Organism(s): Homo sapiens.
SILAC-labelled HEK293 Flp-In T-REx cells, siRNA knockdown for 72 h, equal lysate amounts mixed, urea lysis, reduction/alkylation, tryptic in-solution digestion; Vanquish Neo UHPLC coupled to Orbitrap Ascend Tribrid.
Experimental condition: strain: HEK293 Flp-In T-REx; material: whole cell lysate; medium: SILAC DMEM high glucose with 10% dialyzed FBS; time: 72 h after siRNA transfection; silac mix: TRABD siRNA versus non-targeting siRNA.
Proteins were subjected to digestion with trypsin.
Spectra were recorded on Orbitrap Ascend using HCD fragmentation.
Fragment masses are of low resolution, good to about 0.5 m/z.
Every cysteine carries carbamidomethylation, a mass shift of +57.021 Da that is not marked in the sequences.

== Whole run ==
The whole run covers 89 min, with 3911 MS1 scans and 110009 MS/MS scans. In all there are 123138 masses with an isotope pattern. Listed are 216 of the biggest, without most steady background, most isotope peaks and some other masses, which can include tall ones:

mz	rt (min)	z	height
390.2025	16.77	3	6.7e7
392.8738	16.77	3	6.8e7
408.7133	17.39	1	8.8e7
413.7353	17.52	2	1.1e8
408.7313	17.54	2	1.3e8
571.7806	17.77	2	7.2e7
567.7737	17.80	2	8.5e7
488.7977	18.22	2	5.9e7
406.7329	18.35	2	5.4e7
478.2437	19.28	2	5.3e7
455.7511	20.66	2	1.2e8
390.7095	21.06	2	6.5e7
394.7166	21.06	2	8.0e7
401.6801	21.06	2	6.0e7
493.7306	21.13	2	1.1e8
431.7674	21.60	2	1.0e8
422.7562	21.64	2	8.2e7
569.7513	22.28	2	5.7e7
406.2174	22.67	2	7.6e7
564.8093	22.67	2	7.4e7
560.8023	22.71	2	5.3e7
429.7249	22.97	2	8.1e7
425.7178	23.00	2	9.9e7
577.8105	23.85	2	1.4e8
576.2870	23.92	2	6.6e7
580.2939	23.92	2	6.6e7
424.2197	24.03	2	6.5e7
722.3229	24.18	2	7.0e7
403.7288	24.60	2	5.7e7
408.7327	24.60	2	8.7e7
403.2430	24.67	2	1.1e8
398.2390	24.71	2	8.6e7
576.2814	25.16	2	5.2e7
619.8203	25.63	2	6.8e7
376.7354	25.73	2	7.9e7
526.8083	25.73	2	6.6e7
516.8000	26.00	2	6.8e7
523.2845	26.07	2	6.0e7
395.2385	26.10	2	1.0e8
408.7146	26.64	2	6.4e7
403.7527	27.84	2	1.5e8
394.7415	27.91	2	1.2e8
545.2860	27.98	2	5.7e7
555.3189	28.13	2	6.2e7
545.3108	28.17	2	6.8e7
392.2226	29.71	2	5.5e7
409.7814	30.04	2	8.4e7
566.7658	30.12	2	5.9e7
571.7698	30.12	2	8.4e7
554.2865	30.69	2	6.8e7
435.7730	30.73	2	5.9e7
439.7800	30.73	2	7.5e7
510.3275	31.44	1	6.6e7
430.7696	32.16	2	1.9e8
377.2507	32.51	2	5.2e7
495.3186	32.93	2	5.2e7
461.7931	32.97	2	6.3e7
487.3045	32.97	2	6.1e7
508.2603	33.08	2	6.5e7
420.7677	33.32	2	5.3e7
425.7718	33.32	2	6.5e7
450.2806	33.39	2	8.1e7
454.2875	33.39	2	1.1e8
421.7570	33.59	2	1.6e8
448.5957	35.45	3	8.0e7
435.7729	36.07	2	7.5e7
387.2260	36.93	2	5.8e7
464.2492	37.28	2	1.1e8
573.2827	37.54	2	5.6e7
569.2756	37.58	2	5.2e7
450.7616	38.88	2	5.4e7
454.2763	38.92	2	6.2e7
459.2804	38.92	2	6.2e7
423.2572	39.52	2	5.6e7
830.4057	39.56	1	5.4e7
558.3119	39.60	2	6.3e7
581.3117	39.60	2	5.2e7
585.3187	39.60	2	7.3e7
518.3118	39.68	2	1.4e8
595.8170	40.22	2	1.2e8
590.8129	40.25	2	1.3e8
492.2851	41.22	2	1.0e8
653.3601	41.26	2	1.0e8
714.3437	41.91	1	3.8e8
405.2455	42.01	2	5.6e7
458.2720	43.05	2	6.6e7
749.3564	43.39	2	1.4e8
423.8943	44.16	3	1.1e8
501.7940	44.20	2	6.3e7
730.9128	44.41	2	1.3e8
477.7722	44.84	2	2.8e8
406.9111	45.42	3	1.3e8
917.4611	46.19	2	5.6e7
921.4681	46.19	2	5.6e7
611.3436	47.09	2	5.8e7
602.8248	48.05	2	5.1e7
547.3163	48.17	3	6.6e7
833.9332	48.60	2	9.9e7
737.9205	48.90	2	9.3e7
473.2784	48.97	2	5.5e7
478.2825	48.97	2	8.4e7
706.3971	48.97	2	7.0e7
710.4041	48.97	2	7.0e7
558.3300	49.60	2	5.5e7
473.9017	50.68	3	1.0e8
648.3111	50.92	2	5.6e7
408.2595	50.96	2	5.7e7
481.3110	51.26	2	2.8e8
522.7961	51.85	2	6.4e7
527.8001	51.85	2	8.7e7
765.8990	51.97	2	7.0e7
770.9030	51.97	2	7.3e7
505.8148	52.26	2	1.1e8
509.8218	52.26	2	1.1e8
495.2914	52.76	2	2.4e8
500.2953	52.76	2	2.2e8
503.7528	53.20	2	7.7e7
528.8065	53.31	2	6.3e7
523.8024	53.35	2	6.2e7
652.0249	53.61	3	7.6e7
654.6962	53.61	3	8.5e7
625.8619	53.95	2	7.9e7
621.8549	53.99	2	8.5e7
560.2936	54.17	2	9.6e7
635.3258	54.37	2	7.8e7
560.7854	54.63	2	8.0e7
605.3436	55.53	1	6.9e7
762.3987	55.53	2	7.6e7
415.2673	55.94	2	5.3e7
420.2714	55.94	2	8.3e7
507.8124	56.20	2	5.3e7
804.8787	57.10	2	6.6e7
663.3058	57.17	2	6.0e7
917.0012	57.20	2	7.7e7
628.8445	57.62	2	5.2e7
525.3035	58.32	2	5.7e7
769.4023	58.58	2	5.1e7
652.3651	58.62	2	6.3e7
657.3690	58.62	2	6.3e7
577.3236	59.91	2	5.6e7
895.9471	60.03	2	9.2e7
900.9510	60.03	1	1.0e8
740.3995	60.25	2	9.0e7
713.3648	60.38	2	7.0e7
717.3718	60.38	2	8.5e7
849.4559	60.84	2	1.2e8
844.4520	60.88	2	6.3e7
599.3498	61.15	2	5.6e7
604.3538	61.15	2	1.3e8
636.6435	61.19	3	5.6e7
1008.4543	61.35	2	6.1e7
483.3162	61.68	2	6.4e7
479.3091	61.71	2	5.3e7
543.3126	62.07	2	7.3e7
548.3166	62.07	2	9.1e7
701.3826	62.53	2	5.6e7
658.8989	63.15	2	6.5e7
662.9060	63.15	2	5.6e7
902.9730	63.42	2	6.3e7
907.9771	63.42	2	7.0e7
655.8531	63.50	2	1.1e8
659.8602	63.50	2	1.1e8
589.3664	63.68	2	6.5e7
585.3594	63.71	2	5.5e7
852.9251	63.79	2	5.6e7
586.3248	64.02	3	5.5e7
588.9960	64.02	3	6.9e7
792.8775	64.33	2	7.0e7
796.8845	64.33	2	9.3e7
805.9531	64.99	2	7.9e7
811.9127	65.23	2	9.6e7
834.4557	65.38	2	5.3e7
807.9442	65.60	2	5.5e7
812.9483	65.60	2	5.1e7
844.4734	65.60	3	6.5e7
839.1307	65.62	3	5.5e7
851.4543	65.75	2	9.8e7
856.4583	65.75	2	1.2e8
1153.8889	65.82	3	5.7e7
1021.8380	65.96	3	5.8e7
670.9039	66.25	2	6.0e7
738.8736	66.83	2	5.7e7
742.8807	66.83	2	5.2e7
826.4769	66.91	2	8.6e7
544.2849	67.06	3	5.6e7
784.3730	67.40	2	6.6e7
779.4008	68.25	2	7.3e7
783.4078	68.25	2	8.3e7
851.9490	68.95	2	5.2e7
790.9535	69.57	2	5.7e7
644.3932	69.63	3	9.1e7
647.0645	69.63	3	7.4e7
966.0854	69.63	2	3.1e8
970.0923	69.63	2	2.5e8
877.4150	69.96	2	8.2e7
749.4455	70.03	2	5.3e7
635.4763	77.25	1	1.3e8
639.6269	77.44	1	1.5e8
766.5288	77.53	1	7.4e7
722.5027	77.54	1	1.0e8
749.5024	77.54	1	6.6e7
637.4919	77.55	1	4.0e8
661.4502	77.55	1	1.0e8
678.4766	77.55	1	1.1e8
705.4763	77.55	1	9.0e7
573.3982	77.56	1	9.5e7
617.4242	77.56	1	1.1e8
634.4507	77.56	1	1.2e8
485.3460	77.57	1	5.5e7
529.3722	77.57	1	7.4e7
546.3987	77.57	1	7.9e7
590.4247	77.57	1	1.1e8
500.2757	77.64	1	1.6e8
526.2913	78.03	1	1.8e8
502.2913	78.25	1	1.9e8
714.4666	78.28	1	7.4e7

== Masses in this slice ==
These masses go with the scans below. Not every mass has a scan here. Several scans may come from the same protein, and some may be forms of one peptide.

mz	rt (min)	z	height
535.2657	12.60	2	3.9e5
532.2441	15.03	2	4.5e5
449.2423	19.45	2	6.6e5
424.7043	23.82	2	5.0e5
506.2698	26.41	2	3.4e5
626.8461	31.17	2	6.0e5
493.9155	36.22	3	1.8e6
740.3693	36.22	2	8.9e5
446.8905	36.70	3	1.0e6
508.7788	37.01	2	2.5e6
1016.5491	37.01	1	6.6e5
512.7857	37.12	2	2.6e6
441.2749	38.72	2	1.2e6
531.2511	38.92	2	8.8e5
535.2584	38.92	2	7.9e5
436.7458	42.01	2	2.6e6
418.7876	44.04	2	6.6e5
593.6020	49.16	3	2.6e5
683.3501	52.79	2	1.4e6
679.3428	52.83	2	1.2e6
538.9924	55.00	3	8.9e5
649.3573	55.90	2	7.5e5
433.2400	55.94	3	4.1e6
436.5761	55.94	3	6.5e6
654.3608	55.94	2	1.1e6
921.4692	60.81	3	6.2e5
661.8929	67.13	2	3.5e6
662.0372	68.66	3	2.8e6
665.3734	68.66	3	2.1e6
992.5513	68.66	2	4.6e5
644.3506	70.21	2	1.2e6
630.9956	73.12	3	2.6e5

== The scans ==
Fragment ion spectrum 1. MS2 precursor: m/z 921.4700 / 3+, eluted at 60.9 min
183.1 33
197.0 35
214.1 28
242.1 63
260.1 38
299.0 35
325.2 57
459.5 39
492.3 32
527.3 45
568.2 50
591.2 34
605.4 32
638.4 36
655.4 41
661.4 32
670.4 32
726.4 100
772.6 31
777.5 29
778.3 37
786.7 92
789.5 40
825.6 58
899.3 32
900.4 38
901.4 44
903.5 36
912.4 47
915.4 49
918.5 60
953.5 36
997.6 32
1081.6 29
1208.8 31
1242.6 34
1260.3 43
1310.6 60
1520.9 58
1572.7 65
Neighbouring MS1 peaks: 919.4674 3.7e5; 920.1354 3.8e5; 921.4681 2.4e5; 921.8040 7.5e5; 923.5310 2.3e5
What each peak is: {"y4": 527.3, "y5": 655.4, "y6": 726.4, "y7": 825.6, "y8": 953.5, "y9": 1081.6, "y10++": 605.4, "y11": 1310.6, "y13": 1520.9, "b3": 299.0, "b6": 661.4, "b7": 789.5, "b8": 918.5, "b11": 1242.6, "b12++": 670.4, "b14++": 777.5, "b8-H2O": 900.4}
Candidates, best first:
* NPSTNFQEPVQPLTQQQVAQMQLK(+8) [very high, 99%]
From: Spermidine synthase (SRM, P19623)

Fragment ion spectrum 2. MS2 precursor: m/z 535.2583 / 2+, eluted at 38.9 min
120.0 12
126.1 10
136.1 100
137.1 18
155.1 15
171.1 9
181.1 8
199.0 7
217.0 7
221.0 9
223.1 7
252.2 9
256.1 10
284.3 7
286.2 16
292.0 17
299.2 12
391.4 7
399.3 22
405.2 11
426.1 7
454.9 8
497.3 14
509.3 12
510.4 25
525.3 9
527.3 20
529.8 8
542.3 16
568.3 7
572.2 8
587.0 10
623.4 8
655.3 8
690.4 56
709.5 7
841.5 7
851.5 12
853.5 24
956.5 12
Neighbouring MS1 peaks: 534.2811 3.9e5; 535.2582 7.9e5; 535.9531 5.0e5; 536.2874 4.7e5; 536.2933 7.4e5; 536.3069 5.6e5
What each peak is: {"y1": 155.1, "y2": 286.2, "y3": 399.3, "y4": 527.3, "y5": 690.4, "y6": 853.5, "b2": 217.0, "y4-H2O": 509.3, "y4-NH3": 510.4, "b2-H2O": 199.0, "Imm-Y": 136.1}
Candidates, best first:
* ESYYQLMK(+8) [very high, 99%]
From: Spermidine synthase (SRM, P19623)

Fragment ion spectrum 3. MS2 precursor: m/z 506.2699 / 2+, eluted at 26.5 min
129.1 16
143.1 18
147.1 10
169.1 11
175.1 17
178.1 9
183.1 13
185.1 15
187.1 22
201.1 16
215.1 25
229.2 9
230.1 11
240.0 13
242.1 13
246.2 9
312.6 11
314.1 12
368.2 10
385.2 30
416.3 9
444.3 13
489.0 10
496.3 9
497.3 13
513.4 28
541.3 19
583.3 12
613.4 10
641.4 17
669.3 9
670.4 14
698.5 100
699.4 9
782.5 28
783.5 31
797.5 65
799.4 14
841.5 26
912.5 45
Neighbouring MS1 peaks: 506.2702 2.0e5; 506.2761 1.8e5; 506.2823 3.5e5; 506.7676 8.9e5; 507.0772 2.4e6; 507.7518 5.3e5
What each peak is: {"y1": 185.1, "y2": 314.1, "y4": 541.3, "y5": 670.4, "y6": 783.5, "b2": 229.2, "b6": 698.5, "a2": 201.1, "a7": 799.4, "parent-H2O++": 497.3, "b6 isotope": 699.4}
Candidates, best first:
* EVLEQVER(+10) [very high, 98%]
From: Tyrosine-protein kinase Yes (YES1, P07947) (or a close relative)

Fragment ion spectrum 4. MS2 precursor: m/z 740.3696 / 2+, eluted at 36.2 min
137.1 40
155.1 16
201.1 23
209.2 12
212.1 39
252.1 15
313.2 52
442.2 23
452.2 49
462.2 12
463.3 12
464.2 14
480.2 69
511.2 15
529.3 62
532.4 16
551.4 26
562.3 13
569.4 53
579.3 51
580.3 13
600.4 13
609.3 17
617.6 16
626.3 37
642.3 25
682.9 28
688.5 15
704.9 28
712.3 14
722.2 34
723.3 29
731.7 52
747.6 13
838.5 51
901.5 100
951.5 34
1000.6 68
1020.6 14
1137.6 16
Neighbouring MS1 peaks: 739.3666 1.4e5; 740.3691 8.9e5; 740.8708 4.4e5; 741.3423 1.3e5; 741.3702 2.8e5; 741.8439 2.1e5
What each peak is: {"y1": 155.1, "y2": 212.1, "y3": 313.2, "y4": 442.2, "y5": 529.3, "y6": 642.3, "y8": 901.5, "y9": 1000.6, "y10": 1137.6, "y10++": 569.4, "y11++": 626.3, "y12++": 682.9, "b4": 480.2, "b5": 579.3, "b7": 838.5, "b8": 951.5, "y1-H2O": 137.1, "y5-H2O": 511.2, "y11-H2O++": 617.6, "b4-H2O": 462.2, "b5-NH3": 562.3, "b9-H2O": 1020.6, "a2": 201.1, "a4": 452.2, "a5": 551.4, "parent-H2O++": 731.7, "b5 isotope": 580.3}
Candidates, best first:
* DLNHVCVISETGK(+8) [very high, 99%]
From: Hypoxanthine-guanine phosphoribosyltransferase (HPRT1, P00492)

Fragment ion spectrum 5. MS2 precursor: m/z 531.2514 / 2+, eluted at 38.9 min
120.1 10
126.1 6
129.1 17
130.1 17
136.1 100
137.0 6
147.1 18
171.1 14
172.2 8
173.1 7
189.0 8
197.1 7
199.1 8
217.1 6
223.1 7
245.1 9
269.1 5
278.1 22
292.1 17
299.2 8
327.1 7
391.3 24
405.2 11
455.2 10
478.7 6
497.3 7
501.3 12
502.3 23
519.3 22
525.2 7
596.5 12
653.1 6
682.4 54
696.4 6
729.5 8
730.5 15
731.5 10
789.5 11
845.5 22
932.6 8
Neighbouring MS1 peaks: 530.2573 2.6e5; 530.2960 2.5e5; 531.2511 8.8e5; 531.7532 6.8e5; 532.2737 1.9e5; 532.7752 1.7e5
Compared with scan 2, the neutral mass is about 8.01 Da lighter. The peaks in common include scan 2's b2. Moved by the same mass: scan 2's y1 to 147.1, y2 to 278.1, y3 to 391.3, y4 to 519.3, y5 to 682.4.
What each peak is: {"y1": 147.1, "y2": 278.1, "y3": 391.3, "y4": 519.3, "y5": 682.4, "y6": 845.5, "y7": 932.6, "b2": 217.1, "y1-H2O": 129.1, "y4-H2O": 501.3, "y4-NH3": 502.3, "b2-H2O": 199.1, "b4-H2O": 525.2, "a2": 189.0, "Imm-Y": 136.1}
Candidates, best first:
* ESYYQLMK [very high, 99%]
From: Spermidine synthase (SRM, P19623)

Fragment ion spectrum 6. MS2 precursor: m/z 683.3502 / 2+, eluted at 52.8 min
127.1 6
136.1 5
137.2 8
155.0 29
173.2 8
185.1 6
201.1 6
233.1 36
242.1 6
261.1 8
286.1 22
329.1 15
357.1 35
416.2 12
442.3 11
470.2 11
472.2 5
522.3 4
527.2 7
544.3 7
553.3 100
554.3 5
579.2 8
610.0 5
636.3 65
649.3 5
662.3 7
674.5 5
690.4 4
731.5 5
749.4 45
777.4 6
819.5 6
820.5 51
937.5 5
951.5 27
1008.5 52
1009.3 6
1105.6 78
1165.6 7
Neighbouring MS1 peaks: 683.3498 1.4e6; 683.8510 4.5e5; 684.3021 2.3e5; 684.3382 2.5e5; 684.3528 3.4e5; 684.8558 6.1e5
What each peak is: {"y1": 155.0, "y2": 242.1, "y3": 329.1, "y4": 416.2, "y5": 579.2, "y6": 636.3, "y7": 749.4, "y8": 820.5, "y9": 951.5, "y10": 1008.5, "y11": 1105.6, "y11++": 553.3, "y12++": 610.0, "b2": 261.1, "y1-H2O": 137.2, "y7-H2O": 731.5, "y11-H2O++": 544.3, "a2": 233.1, "parent-H2O++": 674.5, "Imm-Y": 136.1}
Candidates, best first:
* FLPGMAIGYSSSK(+8) [very high, 99%]
From: Spermidine synthase (SRM, P19623)

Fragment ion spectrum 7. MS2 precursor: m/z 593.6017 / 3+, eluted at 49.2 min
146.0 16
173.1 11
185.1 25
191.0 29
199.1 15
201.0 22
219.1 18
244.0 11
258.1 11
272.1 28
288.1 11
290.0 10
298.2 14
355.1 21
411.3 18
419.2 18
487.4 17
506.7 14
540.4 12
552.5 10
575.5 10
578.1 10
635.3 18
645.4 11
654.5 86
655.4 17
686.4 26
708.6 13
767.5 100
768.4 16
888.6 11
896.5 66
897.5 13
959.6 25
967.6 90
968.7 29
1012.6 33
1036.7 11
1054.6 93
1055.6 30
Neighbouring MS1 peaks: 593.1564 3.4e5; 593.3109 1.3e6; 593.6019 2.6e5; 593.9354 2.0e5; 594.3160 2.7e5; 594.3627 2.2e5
What each peak is: {"y1": 185.1, "y9": 1012.6, "y9++": 506.7, "y11++": 635.3, "b7": 767.5, "b7 isotope": 768.4}
Candidates, best first:
* STSSFPCPAGHFNGFR(+10) [low, 40%]
* other [low, 60%]
From: Galectin-3-binding protein (LGALS3BP, Q08380), if the peptide is right

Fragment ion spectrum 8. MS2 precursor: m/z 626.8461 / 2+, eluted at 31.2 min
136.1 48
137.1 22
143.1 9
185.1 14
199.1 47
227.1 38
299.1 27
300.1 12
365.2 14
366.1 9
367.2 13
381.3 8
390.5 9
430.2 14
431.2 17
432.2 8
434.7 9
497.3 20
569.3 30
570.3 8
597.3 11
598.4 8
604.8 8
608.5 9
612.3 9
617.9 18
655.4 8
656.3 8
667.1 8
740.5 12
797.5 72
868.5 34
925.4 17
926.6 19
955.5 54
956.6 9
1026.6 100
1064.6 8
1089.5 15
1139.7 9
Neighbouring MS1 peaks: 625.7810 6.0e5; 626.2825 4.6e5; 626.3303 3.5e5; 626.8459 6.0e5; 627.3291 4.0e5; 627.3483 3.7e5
What each peak is: {"y1": 185.1, "y4": 497.3, "y5": 612.3, "y6": 740.5, "y7": 797.5, "y8": 868.5, "y8++": 434.7, "y9": 955.5, "y10": 1026.6, "y11": 1139.7, "b2": 227.1, "y3-H2O": 365.2, "b4-H2O": 367.2, "a2": 199.1, "parent-H2O++": 617.9, "y9 isotope": 956.6}
Candidates, best first:
* LLASAGQDNVVR(+10) [very high, 99%]
From: WD repeat-containing protein 44 (WDR44, Q5JSH3)

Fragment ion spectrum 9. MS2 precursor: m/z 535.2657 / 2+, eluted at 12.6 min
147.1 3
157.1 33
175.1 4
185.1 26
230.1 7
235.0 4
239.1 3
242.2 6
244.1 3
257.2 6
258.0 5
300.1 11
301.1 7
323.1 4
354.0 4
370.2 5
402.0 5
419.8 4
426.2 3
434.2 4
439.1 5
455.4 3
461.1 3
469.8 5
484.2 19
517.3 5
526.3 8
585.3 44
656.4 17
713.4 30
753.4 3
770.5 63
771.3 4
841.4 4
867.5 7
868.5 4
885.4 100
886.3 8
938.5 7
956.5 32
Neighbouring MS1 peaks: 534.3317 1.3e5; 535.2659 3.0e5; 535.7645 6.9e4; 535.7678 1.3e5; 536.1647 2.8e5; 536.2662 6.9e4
What each peak is: {"y2": 242.2, "y3": 370.2, "y4": 484.2, "y5": 585.3, "y6": 656.4, "y7": 713.4, "y8": 770.5, "y9": 885.4, "y10": 956.5, "b3": 300.1, "y8-NH3": 753.4, "y10-H2O": 938.5, "a2": 157.1, "y1 or b2": 185.1, "parent-H2O++": 526.3, "y8 isotope": 771.3, "y9 isotope": 886.3}
Candidates, best first:
* LADGGATNQGR(+10) [very high, 99%]
From: Galectin-3-binding protein (LGALS3BP, Q08380)

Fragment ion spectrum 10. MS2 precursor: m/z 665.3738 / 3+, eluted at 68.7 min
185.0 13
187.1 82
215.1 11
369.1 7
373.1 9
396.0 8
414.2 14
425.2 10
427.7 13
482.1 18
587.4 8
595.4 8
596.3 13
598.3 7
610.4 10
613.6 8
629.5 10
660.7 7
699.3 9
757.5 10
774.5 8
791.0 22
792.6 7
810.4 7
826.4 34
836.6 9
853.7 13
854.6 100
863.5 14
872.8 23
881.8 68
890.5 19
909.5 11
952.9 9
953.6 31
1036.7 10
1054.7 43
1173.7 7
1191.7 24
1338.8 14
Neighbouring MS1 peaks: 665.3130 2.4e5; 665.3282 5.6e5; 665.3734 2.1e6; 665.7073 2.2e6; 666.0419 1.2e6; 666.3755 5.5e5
What each peak is: {"y1": 185.0, "y3": 369.1, "y5": 610.4, "y6": 757.5, "y7": 854.6, "y7++": 427.7, "y8": 953.6, "y9": 1054.7, "y10": 1191.7, "y10++": 596.3, "y11": 1338.8, "y13++": 791.0, "y14++": 826.4, "y15++": 890.5, "b2": 215.1, "b4": 414.2, "y9-H2O": 1036.7, "y10-H2O": 1173.7, "y10-H2O++": 587.4, "a2": 187.1}
Candidates, best first:
* TLQALEFHTVPFQLLAR(+10) [very high, 99%]
From: Galectin-3-binding protein (LGALS3BP, Q08380)

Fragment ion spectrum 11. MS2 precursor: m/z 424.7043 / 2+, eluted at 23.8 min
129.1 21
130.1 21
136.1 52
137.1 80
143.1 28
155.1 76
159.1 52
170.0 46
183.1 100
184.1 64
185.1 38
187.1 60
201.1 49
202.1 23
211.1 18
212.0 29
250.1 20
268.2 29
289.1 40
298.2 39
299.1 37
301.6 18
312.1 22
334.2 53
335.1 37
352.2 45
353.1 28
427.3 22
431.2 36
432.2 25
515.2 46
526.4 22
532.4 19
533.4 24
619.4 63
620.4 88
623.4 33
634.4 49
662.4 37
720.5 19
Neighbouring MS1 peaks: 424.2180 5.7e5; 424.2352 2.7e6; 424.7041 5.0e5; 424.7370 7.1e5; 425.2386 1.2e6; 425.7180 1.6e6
What each peak is: {"y1": 155.1, "y2": 212.0, "y5": 515.2, "y6": 662.4, "b2": 334.2, "y1-H2O": 137.1}
Candidates, best first:
* WFSESGK(+8) [very high, 99%]
From: Pachytene checkpoint protein 2 homolog (TRIP13, Q15645)

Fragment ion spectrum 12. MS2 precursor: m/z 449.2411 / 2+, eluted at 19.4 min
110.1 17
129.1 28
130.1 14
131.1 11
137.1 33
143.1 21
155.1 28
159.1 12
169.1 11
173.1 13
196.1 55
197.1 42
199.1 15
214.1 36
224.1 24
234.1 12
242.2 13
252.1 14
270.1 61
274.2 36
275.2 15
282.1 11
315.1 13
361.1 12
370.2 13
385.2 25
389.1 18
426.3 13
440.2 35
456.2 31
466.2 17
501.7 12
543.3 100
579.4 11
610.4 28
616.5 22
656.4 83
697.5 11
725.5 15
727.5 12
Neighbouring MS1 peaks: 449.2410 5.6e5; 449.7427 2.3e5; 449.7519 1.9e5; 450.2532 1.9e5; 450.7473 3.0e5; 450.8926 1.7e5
What each peak is: {"y1": 155.1, "y2": 270.1, "y3": 385.2, "y4": 456.2, "y5": 543.3, "y6": 656.4, "b2": 242.2, "y1-H2O": 137.1, "y2-H2O": 252.1, "b2-H2O": 224.1, "b6-H2O": 610.4, "a2": 214.1, "parent-H2O++": 440.2}
Candidates, best first:
* QILSADDK(+8) [very high, 99%]
From: Serine-threonine kinase receptor-associated protein (STRAP, Q9Y3F4)

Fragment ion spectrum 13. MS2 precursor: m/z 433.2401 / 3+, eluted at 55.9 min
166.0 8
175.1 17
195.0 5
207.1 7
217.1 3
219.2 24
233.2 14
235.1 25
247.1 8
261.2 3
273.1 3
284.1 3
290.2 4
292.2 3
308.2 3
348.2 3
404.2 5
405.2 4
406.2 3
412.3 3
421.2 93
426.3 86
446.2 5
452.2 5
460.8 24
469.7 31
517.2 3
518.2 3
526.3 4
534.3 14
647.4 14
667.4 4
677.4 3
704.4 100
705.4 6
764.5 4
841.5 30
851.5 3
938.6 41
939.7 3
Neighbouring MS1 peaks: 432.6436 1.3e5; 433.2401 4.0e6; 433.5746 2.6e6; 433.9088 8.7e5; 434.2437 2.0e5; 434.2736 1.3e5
What each peak is: {"y1": 175.1, "y2": 290.2, "y3": 421.2, "y4": 534.3, "y5": 647.4, "y6": 704.4, "y7": 841.5, "y8": 938.6, "y8++": 469.7, "y9++": 526.3, "b2": 247.1, "b7": 764.5, "y3-NH3": 404.2, "y7-H2O++": 412.3, "y8-H2O++": 460.8, "a2": 219.2, "y6 isotope": 705.4, "y8 isotope": 939.7}
Candidates, best first:
* VFIPHGLIMDR [very high, 99%]
From: Hypoxanthine-guanine phosphoribosyltransferase (HPRT1, P00492)

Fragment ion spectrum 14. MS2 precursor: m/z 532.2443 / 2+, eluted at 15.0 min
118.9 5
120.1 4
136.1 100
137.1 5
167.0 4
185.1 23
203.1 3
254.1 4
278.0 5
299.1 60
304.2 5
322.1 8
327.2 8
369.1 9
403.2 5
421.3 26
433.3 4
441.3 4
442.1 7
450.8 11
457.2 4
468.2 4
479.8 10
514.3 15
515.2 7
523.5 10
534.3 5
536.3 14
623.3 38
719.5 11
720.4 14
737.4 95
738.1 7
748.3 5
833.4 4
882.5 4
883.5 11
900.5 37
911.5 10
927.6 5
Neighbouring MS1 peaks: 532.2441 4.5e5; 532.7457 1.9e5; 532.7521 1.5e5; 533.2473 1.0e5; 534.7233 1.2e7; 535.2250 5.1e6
What each peak is: {"y1": 185.1, "y2": 322.1, "y3": 421.3, "y4": 536.3, "y5": 623.3, "y6": 737.4, "y6++": 369.1, "y7": 900.5, "y7++": 450.8, "b2": 327.2, "b3": 441.3, "y2-H2O": 304.2, "y3-H2O": 403.2, "y6-NH3": 720.4, "y7-H2O": 882.5, "y7-NH3": 883.5, "a2": 299.1, "parent-H2O++": 523.5}
Candidates, best first:
* YYNSDVHR(+10) [very high, 99%]
From: Spermidine synthase (SRM, P19623)

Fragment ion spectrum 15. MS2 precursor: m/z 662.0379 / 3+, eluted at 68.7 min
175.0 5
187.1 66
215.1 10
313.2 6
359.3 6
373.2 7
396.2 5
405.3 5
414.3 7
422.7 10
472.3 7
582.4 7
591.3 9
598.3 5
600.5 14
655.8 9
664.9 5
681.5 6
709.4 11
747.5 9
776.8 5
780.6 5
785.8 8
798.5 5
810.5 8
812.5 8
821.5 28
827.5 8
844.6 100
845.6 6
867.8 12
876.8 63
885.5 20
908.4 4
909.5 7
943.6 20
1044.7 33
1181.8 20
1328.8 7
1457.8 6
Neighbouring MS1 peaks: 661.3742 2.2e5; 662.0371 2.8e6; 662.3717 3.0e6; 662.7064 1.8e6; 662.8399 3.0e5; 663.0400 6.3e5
Compared with scan 10, the neutral mass is about 10.01 Da lighter. The peaks in common include that scan's b2 and b4. Moved by the same mass, divided by the ion's charge: that scan's y3 to 359.3, y5 to 600.5, y6 to 747.5, y7 to 844.6, y7++ to 422.7.
What each peak is: {"y3": 359.3, "y5": 600.5, "y6": 747.5, "y7": 844.6, "y7++": 422.7, "y8": 943.6, "y9": 1044.7, "y10": 1181.8, "y10++": 591.3, "y11": 1328.8, "y11++": 664.9, "y12": 1457.8, "y14++": 821.5, "y15++": 885.5, "b2": 215.1, "b4": 414.3, "y7-NH3": 827.5, "y14-H2O++": 812.5, "y15-H2O++": 876.8, "b4-H2O": 396.2, "a2": 187.1, "y7 isotope": 845.6}
Candidates, best first:
* TLQALEFHTVPFQLLAR [very high, 99%]
From: Galectin-3-binding protein (LGALS3BP, Q08380)

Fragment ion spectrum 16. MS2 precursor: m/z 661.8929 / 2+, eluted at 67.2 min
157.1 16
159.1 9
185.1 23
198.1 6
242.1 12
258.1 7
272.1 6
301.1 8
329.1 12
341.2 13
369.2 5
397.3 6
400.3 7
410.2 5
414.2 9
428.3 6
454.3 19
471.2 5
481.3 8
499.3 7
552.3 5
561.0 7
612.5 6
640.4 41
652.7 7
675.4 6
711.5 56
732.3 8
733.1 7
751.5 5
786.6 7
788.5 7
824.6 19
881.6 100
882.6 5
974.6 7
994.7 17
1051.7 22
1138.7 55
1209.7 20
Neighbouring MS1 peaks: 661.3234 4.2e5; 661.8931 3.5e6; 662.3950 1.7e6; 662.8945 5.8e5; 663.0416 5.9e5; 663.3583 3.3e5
What each peak is: {"y2": 242.1, "y3": 341.2, "y4": 454.3, "y5": 640.4, "y6": 711.5, "y7": 824.6, "y8": 881.6, "y9": 994.7, "y10": 1051.7, "y11": 1138.7, "y12": 1209.7, "b3": 272.1, "b4": 329.1, "b6": 499.3, "b7": 612.5, "b6-H2O": 481.3, "a2": 157.1, "a4": 301.1, "a5": 414.2, "y1 or b2": 185.1, "Imm-W": 159.1, "y8 isotope": 882.6}
Candidates, best first:
* IASGLGLAWIVGR(+10) [very high, 99%]
From: Glutathione S-transferase 3, mitochondrial (MGST3, O14880)

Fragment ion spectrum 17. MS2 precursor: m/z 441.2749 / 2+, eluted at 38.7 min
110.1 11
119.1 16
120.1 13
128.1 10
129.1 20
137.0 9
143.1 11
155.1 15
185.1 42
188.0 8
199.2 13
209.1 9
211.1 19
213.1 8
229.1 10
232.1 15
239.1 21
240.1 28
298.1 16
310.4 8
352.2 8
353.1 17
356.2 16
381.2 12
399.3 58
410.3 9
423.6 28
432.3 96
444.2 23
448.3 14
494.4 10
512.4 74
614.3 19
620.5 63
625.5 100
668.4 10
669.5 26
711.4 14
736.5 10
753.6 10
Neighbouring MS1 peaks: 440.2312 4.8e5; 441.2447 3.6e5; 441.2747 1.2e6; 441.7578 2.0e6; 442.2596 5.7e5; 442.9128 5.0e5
What each peak is: {"y1": 185.1, "y2": 298.1, "y3": 399.3, "y4": 512.4, "y5": 625.5, "y6": 753.6, "y3-H2O": 381.2, "y4-H2O": 494.4, "y6-NH3": 736.5, "b2-H2O": 239.1, "b2-NH3": 240.1, "b3-H2O": 352.2, "b3-NH3": 353.1, "a2": 229.1, "parent-H2O++": 432.3}
Candidates, best first:
* QQLLTLR(+10) [very high, 98%]
From: Pachytene checkpoint protein 2 homolog (TRIP13, Q15645) (or a close relative)

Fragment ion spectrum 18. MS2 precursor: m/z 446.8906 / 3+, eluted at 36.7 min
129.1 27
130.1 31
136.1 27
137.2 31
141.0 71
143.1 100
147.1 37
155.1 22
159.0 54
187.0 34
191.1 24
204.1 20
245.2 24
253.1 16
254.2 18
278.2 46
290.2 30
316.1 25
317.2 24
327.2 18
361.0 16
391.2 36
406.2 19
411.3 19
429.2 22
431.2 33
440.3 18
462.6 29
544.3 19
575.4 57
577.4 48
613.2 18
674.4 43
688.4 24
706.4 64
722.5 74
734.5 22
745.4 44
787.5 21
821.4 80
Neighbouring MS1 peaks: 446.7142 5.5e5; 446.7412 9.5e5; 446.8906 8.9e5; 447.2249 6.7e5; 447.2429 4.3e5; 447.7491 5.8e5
What each peak is: {"y1": 155.1, "y2": 254.2, "y7": 787.5, "y8++": 462.6, "y10++": 613.2, "y1-H2O": 137.2, "Imm-W": 159.0}
Candidates, best first:
* LWDHATMTEVK(+8) [moderate, 65%]
* other [very low, 35%]
From: Serine-threonine kinase receptor-associated protein (STRAP, Q9Y3F4), if the peptide is right

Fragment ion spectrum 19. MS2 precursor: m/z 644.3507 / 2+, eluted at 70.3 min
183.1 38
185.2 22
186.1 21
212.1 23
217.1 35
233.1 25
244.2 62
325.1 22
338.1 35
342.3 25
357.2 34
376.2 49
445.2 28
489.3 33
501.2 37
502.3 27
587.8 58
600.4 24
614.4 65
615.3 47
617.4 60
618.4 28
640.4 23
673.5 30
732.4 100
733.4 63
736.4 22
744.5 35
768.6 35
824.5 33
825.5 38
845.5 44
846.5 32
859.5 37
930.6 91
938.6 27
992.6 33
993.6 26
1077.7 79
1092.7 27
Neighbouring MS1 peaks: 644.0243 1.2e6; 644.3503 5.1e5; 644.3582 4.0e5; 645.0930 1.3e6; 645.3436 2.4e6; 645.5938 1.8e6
What each peak is: {"y1": 185.2, "y3": 445.2, "y5": 673.5, "y6": 744.5, "y7": 859.5, "y8": 930.6, "y9": 1077.7, "b9-H2O": 938.6, "a2": 183.1}
Candidates, best first:
* IPFADALDLFR(+10) [very high, 99%]
From: DNA primase large subunit (PRIM2, P49643)

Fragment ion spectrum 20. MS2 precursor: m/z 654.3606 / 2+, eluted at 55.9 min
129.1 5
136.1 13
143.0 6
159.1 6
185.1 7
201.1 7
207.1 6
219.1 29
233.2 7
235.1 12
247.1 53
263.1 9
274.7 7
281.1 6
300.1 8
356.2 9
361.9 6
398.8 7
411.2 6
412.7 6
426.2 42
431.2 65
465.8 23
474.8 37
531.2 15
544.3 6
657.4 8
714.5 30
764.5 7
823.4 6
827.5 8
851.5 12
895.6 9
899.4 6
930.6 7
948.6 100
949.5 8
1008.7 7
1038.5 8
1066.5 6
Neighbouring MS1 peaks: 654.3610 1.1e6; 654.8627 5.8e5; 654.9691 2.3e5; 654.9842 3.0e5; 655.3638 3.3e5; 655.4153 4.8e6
Relative to scan 13, the neutral mass is about 10.01 Da heavier. The peaks in common include that scan's b2 and b7. Shifted by that mass: scan 13's y1 to 185.1, y2 to 300.1, y3 to 431.2, y4 to 544.3, y5 to 657.4.
What each peak is: {"y1": 185.1, "y2": 300.1, "y3": 431.2, "y4": 544.3, "y5": 657.4, "y6": 714.5, "y7": 851.5, "y7++": 426.2, "y8": 948.6, "y8++": 474.8, "y9++": 531.2, "b2": 247.1, "b7": 764.5, "b9": 1008.7, "y8-H2O": 930.6, "y8-H2O++": 465.8, "a2": 219.1, "y8 isotope": 949.5}
Candidates, best first:
* VFIPHGLIMDR(+10) [very high, 99%]
From: Hypoxanthine-guanine phosphoribosyltransferase (HPRT1, P00492)

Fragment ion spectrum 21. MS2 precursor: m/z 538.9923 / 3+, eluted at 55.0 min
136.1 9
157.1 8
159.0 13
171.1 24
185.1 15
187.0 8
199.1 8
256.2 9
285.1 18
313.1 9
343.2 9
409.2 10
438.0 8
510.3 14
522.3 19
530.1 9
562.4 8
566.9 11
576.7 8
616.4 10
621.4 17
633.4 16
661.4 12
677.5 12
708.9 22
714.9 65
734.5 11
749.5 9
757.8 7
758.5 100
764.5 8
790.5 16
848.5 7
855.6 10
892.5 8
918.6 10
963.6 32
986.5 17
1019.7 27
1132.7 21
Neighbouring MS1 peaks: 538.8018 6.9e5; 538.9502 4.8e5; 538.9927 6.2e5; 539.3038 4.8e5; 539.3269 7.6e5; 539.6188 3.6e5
What each peak is: {"y1": 185.1, "y4": 562.4, "y5": 677.5, "y6": 790.5, "y7": 918.6, "y8": 1019.7, "y8++": 510.3, "y9": 1132.7, "y9++": 566.9, "y10++": 616.4, "y12++": 708.9, "y13++": 758.5, "b2": 199.1, "b3": 313.1, "b3++": 157.1, "y13-H2O++": 749.5, "a2": 171.1, "a3": 285.1}
Candidates, best first:
* VVNAVLTQIDQIK(+8)R(+10) [very high, 99%]
From: Pachytene checkpoint protein 2 homolog (TRIP13, Q15645)

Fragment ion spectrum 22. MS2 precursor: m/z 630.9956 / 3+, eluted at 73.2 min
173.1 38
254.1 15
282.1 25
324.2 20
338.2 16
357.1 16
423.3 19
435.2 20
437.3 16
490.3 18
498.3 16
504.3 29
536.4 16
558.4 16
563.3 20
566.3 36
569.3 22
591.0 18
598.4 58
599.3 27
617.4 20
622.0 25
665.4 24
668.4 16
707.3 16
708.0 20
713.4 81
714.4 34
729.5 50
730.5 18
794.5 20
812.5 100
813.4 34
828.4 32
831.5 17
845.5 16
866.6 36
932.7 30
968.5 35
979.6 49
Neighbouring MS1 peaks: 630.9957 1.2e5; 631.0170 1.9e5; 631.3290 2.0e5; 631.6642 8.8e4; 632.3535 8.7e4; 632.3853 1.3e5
What each peak is: {"y3": 357.1, "y4": 504.3, "y5": 617.4, "y7": 831.5, "y8": 932.7, "b3": 338.2, "b5": 566.3, "b6": 729.5, "b7": 828.4, "a4": 423.3}
Candidates, best first:
* SHLLDYVMTTLLFSDK(+8) [very high, 99%]
From: Pachytene checkpoint protein 2 homolog (TRIP13, Q15645)

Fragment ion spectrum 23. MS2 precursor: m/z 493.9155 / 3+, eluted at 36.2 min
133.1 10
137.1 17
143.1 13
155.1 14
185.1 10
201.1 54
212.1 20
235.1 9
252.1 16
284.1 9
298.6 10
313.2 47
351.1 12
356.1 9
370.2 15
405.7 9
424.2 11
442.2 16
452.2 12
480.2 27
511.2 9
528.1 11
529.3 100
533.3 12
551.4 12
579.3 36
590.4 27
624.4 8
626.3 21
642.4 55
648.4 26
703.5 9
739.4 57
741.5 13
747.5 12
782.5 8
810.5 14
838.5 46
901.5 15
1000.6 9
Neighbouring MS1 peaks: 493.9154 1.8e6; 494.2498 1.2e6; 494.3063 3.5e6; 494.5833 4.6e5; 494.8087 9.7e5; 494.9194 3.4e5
Same neutral mass as scan 4, in a different charge state and at about the same time. Shared peaks include scan 4's y1, y2, y3, y4, y5, y6, y8 and y9.
What each peak is: {"y1": 155.1, "y2": 212.1, "y3": 313.2, "y4": 442.2, "y5": 529.3, "y6": 642.4, "y7": 741.5, "y8": 901.5, "y9": 1000.6, "b4": 480.2, "b5": 579.3, "b6": 739.4, "b6++": 370.2, "b7": 838.5, "y1-H2O": 137.1, "y4-H2O": 424.2, "a2": 201.1, "a4": 452.2, "a5": 551.4}
Candidates, best first:
* DLNHVCVISETGK(+8) [very high, 99%]
From: Hypoxanthine-guanine phosphoribosyltransferase (HPRT1, P00492)

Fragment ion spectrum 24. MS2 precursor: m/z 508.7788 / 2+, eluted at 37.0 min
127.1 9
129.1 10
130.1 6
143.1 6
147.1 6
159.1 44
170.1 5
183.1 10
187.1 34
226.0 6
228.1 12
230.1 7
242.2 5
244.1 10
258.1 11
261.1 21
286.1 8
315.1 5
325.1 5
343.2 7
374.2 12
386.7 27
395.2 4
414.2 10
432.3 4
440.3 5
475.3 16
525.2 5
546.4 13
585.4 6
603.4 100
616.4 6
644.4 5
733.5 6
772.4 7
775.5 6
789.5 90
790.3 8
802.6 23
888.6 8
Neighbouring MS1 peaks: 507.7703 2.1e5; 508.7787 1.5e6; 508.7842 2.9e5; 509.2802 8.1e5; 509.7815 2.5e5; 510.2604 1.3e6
What each peak is: {"y1": 147.1, "y2": 261.1, "y3": 374.2, "y4": 475.3, "y5": 546.4, "y6": 603.4, "y7": 789.5, "y7++": 395.2, "y8": 888.6, "b2": 129.1, "b3": 228.1, "b4": 414.2, "y2-NH3": 244.1, "y6-H2O": 585.4, "y7-NH3": 772.4, "b6-NH3": 525.2, "Imm-W": 159.1, "y7 isotope": 790.3}
Candidates, best first:
* GAVWGATLNK [very high, 99%]
From: Serine-threonine kinase receptor-associated protein (STRAP, Q9Y3F4)

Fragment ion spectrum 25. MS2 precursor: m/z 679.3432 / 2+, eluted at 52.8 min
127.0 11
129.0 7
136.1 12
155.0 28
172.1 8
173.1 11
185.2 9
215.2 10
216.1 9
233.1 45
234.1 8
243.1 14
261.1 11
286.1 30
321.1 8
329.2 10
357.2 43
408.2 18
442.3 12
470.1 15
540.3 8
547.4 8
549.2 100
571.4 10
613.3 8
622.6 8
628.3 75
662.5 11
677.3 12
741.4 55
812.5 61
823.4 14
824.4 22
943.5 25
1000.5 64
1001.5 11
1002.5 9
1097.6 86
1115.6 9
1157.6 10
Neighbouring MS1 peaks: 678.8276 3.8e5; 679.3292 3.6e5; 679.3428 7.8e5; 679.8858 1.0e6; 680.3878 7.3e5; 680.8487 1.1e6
Against scan 6, this peptide measures about 8.01 Da lighter. Recurring here: that scan's b2. Shifted by that mass: that scan's y3 to 321.1, y4 to 408.2, y5 to 571.4, y6 to 628.3, y7 to 741.4.
What each peak is: {"y3": 321.1, "y4": 408.2, "y5": 571.4, "y6": 628.3, "y7": 741.4, "y8": 812.5, "y9": 943.5, "y10": 1000.5, "y11": 1097.6, "y11++": 549.2, "b2": 261.1, "y1-H2O": 129.0, "y11-H2O++": 540.3, "b2-H2O": 243.1, "a2": 233.1, "Imm-Y": 136.1, "y10 isotope": 1001.5}
Candidates, best first:
* FLPGMAIGYSSSK [very high, 99%]
From: Spermidine synthase (SRM, P19623)

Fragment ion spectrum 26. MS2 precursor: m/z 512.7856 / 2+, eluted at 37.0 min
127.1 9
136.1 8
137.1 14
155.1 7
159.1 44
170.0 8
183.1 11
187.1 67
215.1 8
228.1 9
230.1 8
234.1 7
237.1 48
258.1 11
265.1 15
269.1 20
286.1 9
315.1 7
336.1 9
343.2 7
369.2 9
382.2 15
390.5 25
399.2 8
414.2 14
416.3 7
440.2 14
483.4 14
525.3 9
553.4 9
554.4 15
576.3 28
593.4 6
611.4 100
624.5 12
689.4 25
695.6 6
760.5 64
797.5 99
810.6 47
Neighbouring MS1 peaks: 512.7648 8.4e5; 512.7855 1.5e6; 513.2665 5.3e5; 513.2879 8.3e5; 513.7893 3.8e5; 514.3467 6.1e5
Relative to scan 24, the neutral mass is about 8.01 Da heavier. The peaks in common include scan 24's b3 and b4. Moved by the same mass: scan 24's y1 to 155.1, y2 to 269.1, y3 to 382.2, y4 to 483.4, y5 to 554.4.
What each peak is: {"y1": 155.1, "y2": 269.1, "y3": 382.2, "y4": 483.4, "y5": 554.4, "y6": 611.4, "y7": 797.5, "y7++": 399.2, "b3": 228.1, "b4": 414.2, "y1-H2O": 137.1, "y6-H2O": 593.4, "Imm-W": 159.1}
Candidates, best first:
* GAVWGATLNK(+8) [very high, 99%]
From: Serine-threonine kinase receptor-associated protein (STRAP, Q9Y3F4)

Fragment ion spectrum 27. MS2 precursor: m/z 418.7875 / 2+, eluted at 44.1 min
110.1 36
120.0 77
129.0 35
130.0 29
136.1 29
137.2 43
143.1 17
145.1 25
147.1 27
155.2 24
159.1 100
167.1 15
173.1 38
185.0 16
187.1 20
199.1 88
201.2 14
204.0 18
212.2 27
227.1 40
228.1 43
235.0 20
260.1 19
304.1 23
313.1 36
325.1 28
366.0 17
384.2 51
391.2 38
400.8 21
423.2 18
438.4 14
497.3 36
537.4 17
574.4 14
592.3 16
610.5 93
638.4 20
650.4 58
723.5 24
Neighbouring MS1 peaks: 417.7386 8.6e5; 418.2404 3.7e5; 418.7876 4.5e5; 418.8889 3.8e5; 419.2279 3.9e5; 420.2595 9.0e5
What each peak is: {"y1": 155.2, "y2": 212.2, "y3": 313.1, "y4": 384.2, "y5": 497.3, "y6": 610.5, "y7": 723.5, "b2": 227.1, "y1-H2O": 137.2, "a2": 199.1}
Candidates, best first:
* LLLIATGK(+8) [moderate, 65%]
* IIIPPRK [very low, 35%]
The evidence is split between these peptides.
From: Anillin (ANLN, Q9NQW6), if the peptide is right

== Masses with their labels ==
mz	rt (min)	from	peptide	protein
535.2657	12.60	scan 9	LADGGATNQGR(+10)	LGALS3BP
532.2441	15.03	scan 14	YYNSDVHR(+10)	SRM
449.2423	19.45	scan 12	QILSADDK(+8)	STRAP
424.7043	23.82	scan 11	WFSESGK(+8)	TRIP13
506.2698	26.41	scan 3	EVLEQVER(+10)	YES1 (or a close relative)
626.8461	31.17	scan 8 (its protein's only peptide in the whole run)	LLASAGQDNVVR(+10)	WDR44 (rests on one peptide)
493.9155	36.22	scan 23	DLNHVCVISETGK(+8)	HPRT1
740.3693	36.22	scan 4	DLNHVCVISETGK(+8)	HPRT1
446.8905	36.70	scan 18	LWDHATMTEVK(+8) (uncertain)	STRAP, if the peptide is right
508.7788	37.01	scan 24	GAVWGATLNK	STRAP
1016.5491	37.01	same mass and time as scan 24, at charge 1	GAVWGATLNK	STRAP
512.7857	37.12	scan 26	GAVWGATLNK(+8)	STRAP
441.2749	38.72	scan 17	QQLLTLR(+10)	TRIP13 (or a close relative)
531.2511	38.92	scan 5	ESYYQLMK	SRM
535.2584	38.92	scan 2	ESYYQLMK(+8)	SRM
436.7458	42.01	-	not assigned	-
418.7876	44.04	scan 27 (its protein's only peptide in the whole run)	LLLIATGK(+8) (uncertain)	ANLN, if the peptide is right (rests on one peptide)
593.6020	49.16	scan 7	STSSFPCPAGHFNGFR(+10) (only a guess)	LGALS3BP, if the peptide is right
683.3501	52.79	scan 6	FLPGMAIGYSSSK(+8)	SRM
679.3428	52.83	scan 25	FLPGMAIGYSSSK	SRM
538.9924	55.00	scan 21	VVNAVLTQIDQIK(+8)R(+10)	TRIP13
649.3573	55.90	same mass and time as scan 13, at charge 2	VFIPHGLIMDR	HPRT1
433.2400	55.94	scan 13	VFIPHGLIMDR	HPRT1
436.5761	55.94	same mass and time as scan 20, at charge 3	VFIPHGLIMDR(+10)	HPRT1
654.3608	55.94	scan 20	VFIPHGLIMDR(+10)	HPRT1
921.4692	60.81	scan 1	NPSTNFQEPVQPLTQQQVAQMQLK(+8)	SRM
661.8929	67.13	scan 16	IASGLGLAWIVGR(+10)	MGST3
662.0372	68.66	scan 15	TLQALEFHTVPFQLLAR	LGALS3BP
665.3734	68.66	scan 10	TLQALEFHTVPFQLLAR(+10)	LGALS3BP
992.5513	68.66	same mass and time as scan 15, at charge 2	TLQALEFHTVPFQLLAR	LGALS3BP
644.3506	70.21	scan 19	IPFADALDLFR(+10)	PRIM2
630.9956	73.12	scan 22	SHLLDYVMTTLLFSDK(+8)	TRIP13

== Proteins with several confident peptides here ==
- Scans 1, 2, 5, 6, 14 and 25: 4 peptides of Spermidine synthase (SRM, P19623). These scans cover residues 136-148, 187-194 and 254-285 of its 302 residues.
- Scans 4, 13, 20 and 23: 2 peptides of Hypoxanthine-guanine phosphoribosyltransferase (HPRT1, P00492). These scans cover residues 35-45 and 201-213 of its 218 residues.
- Scans 9, 10 and 15: 2 peptides of Galectin-3-binding protein (LGALS3BP, Q08380). These scans cover residues 26-36 and 377-393 of its 585 residues. Scan 7 may belong here too.
- Scans 11, 17, 21 and 22: 4 peptides of Pachytene checkpoint protein 2 homolog (TRIP13, Q15645). These scans cover residues 147-162, 221-227, 276-289 and 348-354 of its 432 residues. 1 of the peptides could also come from a close relative.
- Scans 12, 24 and 26: 2 peptides of Serine-threonine kinase receptor-associated protein (STRAP, Q9Y3F4). These scans cover residues 60-69 and 157-164 of its 350 residues. Scan 18 may belong here too.